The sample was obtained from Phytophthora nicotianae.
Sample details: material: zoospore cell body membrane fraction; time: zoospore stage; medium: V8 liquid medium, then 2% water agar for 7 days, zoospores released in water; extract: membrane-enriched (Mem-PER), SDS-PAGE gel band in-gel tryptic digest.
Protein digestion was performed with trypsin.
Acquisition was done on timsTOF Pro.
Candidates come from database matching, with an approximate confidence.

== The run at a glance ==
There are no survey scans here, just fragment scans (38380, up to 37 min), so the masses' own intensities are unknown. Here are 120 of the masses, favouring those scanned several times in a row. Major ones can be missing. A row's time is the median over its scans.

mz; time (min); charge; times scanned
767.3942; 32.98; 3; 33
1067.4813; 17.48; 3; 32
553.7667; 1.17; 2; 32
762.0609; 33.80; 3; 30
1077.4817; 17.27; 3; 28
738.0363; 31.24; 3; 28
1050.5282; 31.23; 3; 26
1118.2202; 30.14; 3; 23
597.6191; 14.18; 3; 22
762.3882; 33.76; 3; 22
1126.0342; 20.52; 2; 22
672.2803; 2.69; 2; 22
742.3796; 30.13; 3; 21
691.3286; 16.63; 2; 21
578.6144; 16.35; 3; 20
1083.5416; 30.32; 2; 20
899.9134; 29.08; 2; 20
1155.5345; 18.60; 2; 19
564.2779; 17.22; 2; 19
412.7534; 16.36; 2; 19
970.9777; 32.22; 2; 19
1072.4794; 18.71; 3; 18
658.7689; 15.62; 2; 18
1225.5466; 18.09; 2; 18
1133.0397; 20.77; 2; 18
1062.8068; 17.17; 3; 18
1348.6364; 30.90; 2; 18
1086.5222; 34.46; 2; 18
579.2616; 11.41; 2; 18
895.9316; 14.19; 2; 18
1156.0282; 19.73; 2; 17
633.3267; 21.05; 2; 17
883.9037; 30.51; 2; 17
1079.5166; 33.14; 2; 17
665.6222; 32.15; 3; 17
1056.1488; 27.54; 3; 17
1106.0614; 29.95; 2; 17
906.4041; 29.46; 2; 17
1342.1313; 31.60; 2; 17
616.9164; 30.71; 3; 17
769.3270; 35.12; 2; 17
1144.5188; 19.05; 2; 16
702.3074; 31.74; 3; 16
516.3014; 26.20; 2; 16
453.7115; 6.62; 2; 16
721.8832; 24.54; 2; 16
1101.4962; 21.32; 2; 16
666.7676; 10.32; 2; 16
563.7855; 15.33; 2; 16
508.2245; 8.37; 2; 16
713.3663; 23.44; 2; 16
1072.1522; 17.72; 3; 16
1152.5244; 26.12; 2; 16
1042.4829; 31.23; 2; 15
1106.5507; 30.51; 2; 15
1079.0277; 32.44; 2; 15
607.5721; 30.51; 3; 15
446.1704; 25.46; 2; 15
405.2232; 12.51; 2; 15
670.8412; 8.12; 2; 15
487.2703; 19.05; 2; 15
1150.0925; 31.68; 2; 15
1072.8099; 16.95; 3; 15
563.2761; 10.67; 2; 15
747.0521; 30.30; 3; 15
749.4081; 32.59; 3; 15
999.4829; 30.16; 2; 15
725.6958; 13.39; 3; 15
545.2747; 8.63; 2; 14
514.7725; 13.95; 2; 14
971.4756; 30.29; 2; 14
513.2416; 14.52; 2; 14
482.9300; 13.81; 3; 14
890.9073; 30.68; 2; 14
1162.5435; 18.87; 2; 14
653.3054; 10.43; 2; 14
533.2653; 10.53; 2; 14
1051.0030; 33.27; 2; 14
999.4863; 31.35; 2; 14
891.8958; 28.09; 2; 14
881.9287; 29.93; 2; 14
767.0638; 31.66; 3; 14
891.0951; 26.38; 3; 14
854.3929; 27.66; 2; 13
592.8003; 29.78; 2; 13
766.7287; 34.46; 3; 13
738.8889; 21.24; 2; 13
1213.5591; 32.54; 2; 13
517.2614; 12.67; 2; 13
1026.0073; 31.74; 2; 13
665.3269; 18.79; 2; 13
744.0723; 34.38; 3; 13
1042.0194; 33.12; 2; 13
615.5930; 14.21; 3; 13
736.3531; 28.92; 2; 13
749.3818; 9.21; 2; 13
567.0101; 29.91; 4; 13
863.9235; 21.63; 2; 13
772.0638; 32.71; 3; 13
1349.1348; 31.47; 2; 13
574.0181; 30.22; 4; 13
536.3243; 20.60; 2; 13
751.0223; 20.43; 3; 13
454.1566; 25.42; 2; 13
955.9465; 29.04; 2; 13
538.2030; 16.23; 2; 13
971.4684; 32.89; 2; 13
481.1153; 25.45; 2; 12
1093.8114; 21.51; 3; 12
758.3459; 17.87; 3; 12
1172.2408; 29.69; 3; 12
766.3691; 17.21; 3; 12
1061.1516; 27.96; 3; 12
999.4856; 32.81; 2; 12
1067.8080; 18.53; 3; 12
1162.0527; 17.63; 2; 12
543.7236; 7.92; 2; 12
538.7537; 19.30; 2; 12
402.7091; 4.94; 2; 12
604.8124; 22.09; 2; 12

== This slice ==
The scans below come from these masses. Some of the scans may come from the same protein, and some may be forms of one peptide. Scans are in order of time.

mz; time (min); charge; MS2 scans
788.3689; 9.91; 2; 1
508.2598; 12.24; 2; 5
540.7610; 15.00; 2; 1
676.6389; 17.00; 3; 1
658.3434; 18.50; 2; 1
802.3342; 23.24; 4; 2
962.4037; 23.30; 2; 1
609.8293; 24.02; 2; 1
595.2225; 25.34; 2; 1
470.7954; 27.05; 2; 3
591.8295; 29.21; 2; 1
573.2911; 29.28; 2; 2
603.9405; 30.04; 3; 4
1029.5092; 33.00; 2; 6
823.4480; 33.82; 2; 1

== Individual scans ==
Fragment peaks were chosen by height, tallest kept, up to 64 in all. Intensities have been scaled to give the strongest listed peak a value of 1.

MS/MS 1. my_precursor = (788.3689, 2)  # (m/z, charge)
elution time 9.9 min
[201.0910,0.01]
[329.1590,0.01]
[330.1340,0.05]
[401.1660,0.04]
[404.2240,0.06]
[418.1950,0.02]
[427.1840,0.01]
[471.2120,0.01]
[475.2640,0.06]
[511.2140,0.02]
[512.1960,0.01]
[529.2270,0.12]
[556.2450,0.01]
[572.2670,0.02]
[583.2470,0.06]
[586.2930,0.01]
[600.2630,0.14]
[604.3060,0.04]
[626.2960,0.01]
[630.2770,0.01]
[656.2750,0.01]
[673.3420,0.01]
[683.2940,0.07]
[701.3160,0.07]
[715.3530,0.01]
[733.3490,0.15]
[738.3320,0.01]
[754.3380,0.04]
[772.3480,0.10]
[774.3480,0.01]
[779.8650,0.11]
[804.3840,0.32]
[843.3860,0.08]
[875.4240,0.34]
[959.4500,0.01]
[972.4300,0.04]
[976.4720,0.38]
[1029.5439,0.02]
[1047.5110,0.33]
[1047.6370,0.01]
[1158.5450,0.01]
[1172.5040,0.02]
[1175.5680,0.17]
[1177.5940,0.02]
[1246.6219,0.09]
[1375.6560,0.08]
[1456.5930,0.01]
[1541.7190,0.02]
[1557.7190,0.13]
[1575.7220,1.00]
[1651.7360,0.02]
Fragment ions:
330.1340	b3
401.1660	b4
404.2240	y3
475.2640	y4
511.2140	b5-H2O
512.1960	b5-NH3
529.2270	b5
572.2670	a6
586.2930	y5-H2O
600.2630	b6
604.3060	y5
683.2940	b7-H2O
701.3160	b7
733.3490	y6
754.3380	b8-H2O
772.3480	b8
804.3840	y7
843.3860	b9
875.4240	y8
959.4500	y9-NH3
972.4300	b10
976.4720	y9
1047.5110	y10
1158.5450	y11-NH3
1172.5040	b12
1175.5680	y11
1375.6560	y13
1575.7220	prec
Leading candidate: AEEAQATAAEEAQTR (high)
Protein: Small ribosomal subunit protein uS2 (AM588_10002603, A0A0W8CTG1)

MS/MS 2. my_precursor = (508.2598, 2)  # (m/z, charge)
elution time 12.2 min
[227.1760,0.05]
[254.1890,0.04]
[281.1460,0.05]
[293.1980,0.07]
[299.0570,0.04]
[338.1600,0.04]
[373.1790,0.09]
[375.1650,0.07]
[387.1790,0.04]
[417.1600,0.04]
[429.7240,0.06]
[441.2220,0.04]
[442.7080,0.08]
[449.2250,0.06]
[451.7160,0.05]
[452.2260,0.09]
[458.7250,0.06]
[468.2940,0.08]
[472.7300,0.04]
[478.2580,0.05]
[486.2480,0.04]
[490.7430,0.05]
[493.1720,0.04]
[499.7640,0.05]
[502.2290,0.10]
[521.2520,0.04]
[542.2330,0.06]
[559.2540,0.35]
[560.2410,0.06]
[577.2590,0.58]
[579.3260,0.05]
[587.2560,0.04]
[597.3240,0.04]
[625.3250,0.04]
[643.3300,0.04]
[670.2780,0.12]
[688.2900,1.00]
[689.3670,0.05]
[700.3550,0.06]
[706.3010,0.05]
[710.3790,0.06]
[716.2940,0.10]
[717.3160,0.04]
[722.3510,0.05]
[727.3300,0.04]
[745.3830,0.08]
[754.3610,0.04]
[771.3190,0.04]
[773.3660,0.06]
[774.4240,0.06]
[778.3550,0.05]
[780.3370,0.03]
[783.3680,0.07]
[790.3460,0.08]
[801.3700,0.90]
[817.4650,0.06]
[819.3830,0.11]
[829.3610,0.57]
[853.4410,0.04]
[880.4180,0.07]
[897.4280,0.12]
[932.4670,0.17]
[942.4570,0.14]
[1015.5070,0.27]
Fragment ions: no ion series assigned
Leading candidate: unassigned

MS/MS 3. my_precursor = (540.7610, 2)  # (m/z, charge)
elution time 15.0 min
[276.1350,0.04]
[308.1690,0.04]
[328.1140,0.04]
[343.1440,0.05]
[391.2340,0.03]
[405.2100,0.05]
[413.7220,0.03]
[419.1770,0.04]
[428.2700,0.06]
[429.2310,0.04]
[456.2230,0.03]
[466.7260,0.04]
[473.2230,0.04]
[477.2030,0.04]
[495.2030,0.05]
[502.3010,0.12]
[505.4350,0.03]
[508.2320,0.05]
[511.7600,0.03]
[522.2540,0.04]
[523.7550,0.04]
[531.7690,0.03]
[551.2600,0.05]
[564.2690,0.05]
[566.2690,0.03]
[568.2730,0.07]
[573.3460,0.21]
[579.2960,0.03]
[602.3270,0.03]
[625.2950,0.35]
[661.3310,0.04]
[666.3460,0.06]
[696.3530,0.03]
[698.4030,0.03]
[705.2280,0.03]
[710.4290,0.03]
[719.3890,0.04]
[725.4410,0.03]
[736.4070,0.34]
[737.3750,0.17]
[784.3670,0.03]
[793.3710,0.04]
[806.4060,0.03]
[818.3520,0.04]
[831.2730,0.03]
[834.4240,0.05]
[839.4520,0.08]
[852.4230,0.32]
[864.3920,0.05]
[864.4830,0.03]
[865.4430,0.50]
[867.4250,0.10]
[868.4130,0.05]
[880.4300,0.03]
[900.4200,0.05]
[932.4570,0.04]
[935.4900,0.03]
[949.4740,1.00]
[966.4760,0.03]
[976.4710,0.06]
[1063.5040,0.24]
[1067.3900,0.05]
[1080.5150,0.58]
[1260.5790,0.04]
Fragment ions:
343.1440	b3
405.2100	y4
466.7260	y9-NH3++
568.2730	y5
625.2950	y6
852.4230	y8
932.4570	y9-NH3
949.4740	y9
1080.5150	prec
Leading candidate: MPNIGYGSNK (fairly high)
Protein: Cytochrome c oxidase assembly protein COX11 (AM587_10007783, A0A0W8D1I8)

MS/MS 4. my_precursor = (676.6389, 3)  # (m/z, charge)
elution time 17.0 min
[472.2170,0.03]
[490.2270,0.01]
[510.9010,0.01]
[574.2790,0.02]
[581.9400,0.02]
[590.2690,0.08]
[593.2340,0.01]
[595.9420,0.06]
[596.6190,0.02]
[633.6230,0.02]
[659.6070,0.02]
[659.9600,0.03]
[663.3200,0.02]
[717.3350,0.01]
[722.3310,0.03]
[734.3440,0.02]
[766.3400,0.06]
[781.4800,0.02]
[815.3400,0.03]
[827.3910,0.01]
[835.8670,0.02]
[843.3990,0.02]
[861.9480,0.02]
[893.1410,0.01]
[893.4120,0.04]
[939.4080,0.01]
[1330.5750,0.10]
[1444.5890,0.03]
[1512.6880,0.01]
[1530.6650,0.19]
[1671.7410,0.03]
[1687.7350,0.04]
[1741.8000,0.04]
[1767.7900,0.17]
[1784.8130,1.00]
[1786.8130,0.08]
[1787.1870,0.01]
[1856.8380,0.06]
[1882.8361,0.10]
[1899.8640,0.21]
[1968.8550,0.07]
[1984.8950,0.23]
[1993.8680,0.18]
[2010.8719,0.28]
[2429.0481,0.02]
Fragment ions: no ion series assigned
Leading candidate: unknown

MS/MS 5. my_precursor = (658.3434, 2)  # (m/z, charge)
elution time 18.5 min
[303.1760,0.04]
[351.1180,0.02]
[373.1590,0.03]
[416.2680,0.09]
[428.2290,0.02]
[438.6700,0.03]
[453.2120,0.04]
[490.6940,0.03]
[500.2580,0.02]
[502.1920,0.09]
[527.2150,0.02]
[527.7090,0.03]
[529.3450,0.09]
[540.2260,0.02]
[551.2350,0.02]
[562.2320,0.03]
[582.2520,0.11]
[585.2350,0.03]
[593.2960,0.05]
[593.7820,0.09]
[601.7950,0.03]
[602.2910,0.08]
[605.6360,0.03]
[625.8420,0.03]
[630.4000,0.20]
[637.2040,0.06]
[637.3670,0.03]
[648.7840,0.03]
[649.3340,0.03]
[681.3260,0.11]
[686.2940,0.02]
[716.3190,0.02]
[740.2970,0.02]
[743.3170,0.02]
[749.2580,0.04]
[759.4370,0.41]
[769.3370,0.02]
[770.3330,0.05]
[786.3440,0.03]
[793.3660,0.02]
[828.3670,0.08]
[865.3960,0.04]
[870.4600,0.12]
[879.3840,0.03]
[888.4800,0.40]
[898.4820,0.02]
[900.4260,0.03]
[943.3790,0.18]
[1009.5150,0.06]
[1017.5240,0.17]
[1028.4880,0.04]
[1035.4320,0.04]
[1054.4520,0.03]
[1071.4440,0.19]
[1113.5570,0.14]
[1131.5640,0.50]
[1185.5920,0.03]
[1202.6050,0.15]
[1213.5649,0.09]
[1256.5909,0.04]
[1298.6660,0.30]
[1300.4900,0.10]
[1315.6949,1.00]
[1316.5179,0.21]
Fragment ions:
303.1760	y2
416.2680	y3
500.2580	y8-H2O++
529.3450	y4
540.2260	b5-NH3
593.2960	y10-NH3++
601.7950	y10++
630.4000	y5
649.3340	prec-H2O++
686.2940	b6
759.4370	y6
769.3370	b7-H2O
770.3330	b7-NH3
870.4600	y7-H2O
888.4800	y7
900.4260	b8
1017.5240	y8
1113.5570	y9-H2O
1131.5640	y9
1185.5920	y10-NH3
1202.6050	y10
1315.6949	prec
Leading candidate: IANEEETLIQR (high)
Protein: Cell 5A endo-1 (AM587_10010228, W2LA82)

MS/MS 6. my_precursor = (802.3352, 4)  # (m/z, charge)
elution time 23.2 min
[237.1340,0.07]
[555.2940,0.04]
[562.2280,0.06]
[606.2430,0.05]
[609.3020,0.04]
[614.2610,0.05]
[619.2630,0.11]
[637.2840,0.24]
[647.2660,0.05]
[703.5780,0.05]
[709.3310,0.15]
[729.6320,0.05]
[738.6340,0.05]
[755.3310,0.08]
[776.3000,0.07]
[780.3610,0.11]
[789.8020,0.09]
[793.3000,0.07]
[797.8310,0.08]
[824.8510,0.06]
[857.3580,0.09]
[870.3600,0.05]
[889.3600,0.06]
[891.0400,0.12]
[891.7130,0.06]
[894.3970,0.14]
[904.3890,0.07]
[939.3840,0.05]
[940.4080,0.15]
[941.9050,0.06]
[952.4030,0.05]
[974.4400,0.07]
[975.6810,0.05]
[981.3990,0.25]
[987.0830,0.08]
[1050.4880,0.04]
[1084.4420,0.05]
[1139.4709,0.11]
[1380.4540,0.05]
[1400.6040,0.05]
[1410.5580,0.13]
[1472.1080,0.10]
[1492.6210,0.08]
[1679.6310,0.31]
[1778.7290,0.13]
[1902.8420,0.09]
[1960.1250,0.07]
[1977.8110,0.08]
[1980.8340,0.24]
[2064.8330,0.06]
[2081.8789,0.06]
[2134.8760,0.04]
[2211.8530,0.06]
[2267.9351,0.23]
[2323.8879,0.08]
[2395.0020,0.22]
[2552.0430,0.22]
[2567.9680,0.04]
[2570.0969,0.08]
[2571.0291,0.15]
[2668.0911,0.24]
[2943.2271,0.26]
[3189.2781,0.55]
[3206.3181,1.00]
Fragment ions: no ion series assigned
Leading candidate: unassigned

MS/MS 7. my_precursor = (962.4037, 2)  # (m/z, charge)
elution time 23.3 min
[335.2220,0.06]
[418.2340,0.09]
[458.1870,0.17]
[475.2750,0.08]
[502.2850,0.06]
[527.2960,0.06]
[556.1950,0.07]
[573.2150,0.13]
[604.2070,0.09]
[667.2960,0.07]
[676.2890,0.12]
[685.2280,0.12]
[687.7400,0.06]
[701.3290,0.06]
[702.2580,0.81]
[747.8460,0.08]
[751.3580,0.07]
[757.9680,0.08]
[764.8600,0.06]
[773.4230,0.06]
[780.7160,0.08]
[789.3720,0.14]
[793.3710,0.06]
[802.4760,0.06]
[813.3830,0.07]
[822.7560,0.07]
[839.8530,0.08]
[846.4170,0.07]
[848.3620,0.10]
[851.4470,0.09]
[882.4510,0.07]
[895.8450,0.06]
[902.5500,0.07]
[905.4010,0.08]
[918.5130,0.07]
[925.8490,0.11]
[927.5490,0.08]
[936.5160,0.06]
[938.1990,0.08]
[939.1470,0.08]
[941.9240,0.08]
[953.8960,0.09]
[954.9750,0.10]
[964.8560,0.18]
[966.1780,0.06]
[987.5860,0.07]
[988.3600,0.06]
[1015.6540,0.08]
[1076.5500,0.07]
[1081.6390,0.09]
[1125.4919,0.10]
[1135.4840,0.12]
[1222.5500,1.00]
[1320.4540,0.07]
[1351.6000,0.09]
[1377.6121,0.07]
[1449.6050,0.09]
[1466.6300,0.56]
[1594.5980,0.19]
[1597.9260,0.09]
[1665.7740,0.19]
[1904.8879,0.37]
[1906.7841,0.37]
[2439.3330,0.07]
Fragment ions:
458.1870	b4
556.1950	b5-NH3
573.2150	b5
667.2960	y11-H2O++
676.2890	y11++
685.2280	b6-NH3
702.2580	b6
953.8960	prec-NH3++
1125.4919	y9
1222.5500	y10
1351.6000	y11
1449.6050	y12-NH3
1466.6300	y12
Leading candidate: DNVEDEPYEEDEDVVK (fairly high)
Protein: ABC transporter A family member 1 (AM587_10011142, A0A0W8CC09)

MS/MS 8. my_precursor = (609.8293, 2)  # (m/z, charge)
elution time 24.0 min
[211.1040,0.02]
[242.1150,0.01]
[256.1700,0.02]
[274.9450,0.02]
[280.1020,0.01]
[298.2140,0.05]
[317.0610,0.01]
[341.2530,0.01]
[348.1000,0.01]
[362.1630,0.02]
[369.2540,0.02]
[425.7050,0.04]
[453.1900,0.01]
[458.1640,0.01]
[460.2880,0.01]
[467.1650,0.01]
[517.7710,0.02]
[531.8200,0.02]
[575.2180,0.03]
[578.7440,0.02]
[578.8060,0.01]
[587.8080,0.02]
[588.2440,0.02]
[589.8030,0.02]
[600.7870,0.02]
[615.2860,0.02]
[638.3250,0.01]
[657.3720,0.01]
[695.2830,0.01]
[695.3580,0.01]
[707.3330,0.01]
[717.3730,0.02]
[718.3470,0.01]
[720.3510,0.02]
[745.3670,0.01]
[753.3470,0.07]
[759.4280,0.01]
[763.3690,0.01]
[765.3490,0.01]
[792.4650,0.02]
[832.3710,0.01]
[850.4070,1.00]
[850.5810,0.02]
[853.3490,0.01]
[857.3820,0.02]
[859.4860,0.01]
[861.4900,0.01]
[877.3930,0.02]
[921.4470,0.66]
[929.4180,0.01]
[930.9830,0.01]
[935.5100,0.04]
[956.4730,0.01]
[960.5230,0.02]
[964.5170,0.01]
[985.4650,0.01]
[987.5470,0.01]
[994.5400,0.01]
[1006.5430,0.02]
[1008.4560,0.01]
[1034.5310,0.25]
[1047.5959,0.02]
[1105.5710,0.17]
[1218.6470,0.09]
Fragment ions:
298.2140	b3
369.2540	b4
425.7050	y7++
517.7710	y9++
638.3250	y5
753.3470	y6
850.4070	y7
921.4470	y8
1034.5310	y9
1105.5710	y10
1218.6470	prec
Leading candidate: IAIAPDNTFTR (high)
Protein: ABC transporter A family member 1 (AM587_10011142, A0A0W8CC09)

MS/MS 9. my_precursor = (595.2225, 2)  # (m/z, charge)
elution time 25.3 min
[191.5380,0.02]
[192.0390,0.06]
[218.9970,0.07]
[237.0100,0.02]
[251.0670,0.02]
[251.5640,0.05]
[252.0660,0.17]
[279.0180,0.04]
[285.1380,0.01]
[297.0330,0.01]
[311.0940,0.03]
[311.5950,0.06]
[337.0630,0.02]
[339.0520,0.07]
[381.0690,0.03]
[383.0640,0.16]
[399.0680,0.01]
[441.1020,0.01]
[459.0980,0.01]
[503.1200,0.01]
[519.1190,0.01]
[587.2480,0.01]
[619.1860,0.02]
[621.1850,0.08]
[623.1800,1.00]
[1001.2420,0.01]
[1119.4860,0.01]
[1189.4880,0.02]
Fragment ions: no ion series assigned
Leading candidate: unidentified

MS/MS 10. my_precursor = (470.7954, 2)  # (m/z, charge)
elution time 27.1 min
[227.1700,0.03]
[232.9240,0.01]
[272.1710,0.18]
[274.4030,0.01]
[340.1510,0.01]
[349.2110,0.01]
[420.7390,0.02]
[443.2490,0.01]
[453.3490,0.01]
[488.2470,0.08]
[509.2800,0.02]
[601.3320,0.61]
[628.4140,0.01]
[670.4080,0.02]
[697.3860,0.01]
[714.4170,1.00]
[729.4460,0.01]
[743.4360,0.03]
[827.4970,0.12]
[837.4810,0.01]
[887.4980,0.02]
Fragment ions:
272.1710	y2
443.2490	int IITD
453.3490	b4
488.2470	y4
601.3320	y5
697.3860	y6-NH3
714.4170	y6
827.4970	y7
Leading candidate: LLIITDPR (high)
Protein: Small ribosomal subunit protein uS2 (AM588_10002603, A0A0W8CTG1)

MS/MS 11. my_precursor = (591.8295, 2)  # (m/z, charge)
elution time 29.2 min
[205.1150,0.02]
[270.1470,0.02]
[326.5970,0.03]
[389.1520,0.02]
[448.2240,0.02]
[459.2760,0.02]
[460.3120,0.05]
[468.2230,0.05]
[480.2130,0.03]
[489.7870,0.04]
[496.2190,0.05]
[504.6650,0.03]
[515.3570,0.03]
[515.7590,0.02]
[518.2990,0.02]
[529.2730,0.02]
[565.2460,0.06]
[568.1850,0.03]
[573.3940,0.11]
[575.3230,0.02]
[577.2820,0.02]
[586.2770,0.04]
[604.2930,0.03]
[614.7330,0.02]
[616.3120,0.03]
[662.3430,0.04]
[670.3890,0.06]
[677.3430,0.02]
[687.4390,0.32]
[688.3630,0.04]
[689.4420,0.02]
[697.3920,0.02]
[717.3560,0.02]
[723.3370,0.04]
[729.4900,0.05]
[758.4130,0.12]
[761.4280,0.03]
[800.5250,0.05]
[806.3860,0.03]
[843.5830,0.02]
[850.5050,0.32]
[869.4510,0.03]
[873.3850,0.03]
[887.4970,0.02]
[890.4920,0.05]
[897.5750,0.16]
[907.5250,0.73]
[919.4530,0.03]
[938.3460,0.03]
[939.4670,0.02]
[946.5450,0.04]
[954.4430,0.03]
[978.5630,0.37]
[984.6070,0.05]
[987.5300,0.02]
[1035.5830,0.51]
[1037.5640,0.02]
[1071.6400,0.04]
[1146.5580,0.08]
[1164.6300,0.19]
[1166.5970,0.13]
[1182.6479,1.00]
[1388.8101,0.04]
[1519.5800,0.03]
Fragment ions:
460.3120	y4
468.2230	a5
489.7870	y9++
496.2190	b5
518.2990	y10++
573.3940	y5
687.4390	y6
723.3370	b7
806.3860	b8-H2O
850.5050	y7
890.4920	y8-NH3
907.5250	y8
978.5630	y9
1035.5830	y10
1182.6479	prec
Leading candidate: FGAGYNLTLVK (high)
Protein: ABC transporter A family member 1 (AM587_10011142, A0A0W8CC09)

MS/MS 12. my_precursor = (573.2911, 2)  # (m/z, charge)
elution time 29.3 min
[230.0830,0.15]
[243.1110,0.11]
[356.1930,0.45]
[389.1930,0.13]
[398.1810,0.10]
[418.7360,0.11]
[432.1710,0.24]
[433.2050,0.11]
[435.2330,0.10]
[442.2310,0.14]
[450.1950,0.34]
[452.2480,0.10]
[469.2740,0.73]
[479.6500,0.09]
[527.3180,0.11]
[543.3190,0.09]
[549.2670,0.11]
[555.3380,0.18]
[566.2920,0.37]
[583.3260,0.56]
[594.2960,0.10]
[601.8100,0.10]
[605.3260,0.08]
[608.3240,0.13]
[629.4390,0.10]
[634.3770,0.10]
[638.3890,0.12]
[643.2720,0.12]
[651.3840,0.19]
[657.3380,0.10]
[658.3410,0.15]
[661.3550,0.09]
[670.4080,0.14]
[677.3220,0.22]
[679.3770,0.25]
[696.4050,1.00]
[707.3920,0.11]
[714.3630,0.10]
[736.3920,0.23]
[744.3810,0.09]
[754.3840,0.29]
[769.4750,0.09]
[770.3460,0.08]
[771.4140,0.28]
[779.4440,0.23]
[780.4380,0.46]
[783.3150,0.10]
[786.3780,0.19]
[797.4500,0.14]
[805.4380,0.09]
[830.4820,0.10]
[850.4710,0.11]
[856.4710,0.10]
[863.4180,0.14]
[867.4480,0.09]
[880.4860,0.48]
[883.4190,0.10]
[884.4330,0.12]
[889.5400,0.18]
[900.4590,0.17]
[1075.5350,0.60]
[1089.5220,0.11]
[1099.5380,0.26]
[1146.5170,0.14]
Fragment ions:
243.1110	b2
356.1930	b3
432.1710	y4-H2O
452.2480	b4-NH3
469.2740	b4
566.2920	b5-NH3
583.3260	b5
677.3220	y6
679.3770	b6-NH3
696.4050	b6
779.4440	b7-H2O
780.4380	b7-NH3
797.4500	b7
880.4860	b8-H2O
Leading candidate: NQILNLTTDN (high)

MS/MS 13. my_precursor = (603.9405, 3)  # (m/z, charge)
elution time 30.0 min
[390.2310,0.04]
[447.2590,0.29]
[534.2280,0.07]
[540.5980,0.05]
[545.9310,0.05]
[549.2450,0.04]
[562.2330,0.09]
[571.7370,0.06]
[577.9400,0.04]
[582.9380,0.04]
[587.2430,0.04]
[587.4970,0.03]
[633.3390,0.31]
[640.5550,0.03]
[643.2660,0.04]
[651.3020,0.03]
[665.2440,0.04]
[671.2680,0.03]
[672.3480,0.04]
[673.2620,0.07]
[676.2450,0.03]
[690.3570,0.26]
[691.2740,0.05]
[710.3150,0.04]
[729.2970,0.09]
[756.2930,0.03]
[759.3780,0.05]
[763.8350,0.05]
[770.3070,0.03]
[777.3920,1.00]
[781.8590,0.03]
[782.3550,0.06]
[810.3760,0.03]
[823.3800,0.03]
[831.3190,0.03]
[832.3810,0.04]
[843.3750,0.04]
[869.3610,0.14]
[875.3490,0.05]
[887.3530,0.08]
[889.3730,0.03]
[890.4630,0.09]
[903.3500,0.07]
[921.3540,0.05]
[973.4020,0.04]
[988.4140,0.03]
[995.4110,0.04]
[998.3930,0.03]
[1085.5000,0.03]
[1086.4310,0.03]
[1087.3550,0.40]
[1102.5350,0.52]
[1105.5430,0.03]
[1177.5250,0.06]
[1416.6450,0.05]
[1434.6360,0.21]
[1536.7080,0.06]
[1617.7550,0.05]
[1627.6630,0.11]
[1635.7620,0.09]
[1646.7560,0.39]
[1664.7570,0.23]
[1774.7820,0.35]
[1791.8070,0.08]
Fragment ions: no ion series assigned
Leading candidate: none found

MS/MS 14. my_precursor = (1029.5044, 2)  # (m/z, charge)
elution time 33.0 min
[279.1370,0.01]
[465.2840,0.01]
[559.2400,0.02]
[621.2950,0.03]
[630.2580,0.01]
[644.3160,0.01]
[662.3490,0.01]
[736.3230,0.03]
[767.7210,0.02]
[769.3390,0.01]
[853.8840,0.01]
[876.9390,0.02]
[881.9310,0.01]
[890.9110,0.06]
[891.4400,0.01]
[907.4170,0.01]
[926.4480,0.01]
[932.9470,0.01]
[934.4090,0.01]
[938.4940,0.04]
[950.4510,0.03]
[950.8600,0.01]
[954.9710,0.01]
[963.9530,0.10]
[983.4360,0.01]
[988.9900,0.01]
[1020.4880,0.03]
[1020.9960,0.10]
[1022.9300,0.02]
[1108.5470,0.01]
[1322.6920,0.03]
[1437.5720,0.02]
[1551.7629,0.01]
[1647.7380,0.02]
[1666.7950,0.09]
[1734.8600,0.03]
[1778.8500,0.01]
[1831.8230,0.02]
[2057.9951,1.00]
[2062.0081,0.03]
Fragment ions: no ion series assigned
Leading candidate: not identified

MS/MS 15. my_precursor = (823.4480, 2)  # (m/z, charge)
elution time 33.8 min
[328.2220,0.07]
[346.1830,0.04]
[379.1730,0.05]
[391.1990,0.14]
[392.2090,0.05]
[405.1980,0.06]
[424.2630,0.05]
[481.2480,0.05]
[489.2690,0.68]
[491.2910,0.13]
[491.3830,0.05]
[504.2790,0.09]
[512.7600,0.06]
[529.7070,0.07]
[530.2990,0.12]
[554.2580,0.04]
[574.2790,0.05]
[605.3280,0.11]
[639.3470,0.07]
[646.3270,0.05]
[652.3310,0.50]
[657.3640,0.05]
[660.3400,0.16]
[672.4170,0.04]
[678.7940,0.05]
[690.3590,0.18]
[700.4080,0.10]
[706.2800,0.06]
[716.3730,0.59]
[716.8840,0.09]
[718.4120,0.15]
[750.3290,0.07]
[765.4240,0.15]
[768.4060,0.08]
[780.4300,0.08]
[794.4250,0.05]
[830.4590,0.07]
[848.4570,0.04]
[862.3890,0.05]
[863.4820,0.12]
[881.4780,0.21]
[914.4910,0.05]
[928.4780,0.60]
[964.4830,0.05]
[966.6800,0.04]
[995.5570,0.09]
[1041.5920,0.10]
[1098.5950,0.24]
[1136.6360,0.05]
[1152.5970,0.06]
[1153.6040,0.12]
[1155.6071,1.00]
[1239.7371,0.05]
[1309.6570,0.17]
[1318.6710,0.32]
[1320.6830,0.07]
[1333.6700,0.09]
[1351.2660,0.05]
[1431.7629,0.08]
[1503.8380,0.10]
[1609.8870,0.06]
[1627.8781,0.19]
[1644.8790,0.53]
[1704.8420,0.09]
Fragment ions:
328.2220	b3
391.1990	int LYGG
392.2090	y4
489.2690	y5
491.2910	b4
530.2990	b5-H2O
605.3280	b6
652.3310	y6
700.4080	b7-H2O
716.3730	y13++
718.4120	b7
765.4240	y7
863.4820	b8-H2O
881.4780	b8
928.4780	y8
1098.5950	y10
1155.6071	y11
1318.6710	y12
1431.7629	y13
Leading candidate: TILYGGIYLYPGSTK (high)
Protein: Fructose-1,6-bisphosphatase, cytosolic (AM587_10008767, W2NE46)

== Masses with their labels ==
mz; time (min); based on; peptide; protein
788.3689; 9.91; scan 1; AEEAQATAAEEAQTR; Small ribosomal subunit protein uS2 (A0A0W8CTG1)
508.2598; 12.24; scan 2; unassigned; -
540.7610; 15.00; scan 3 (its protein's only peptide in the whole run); MPNIGYGSNK; Cytochrome c oxidase assembly protein COX11 (A0A0W8D1I8) (rests on one peptide)
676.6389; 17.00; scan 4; unassigned; -
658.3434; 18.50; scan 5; IANEEETLIQR; Cell 5A endo-1 (W2LA82)
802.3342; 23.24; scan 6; unassigned; -
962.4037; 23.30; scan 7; DNVEDEPYEEDEDVVK; ABC transporter A family member 1 (A0A0W8CC09)
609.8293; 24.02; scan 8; IAIAPDNTFTR; ABC transporter A family member 1 (A0A0W8CC09)
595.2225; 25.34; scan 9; unassigned; -
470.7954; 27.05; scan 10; LLIITDPR; Small ribosomal subunit protein uS2 (A0A0W8CTG1)
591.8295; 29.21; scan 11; FGAGYNLTLVK; ABC transporter A family member 1 (A0A0W8CC09)
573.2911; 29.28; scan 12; NQILNLTTDN; -
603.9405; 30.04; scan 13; unassigned; -
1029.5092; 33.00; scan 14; unassigned; -
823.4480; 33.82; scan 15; TILYGGIYLYPGSTK; Fructose-1,6-bisphosphatase, cytosolic (W2NE46)

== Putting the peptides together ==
- Scans 1 and 10: 2 peptides of Small ribosomal subunit protein uS2 (AM588_10002603, A0A0W8CTG1). These scans cover residues 115-122 and 207-221 of its 314 residues.
- Scans 7, 8 and 11: 3 peptides of ABC transporter A family member 1 (AM587_10011142, A0A0W8CC09). These scans cover residues 189-199, 939-949 and 1537-1552 of its 1969 residues.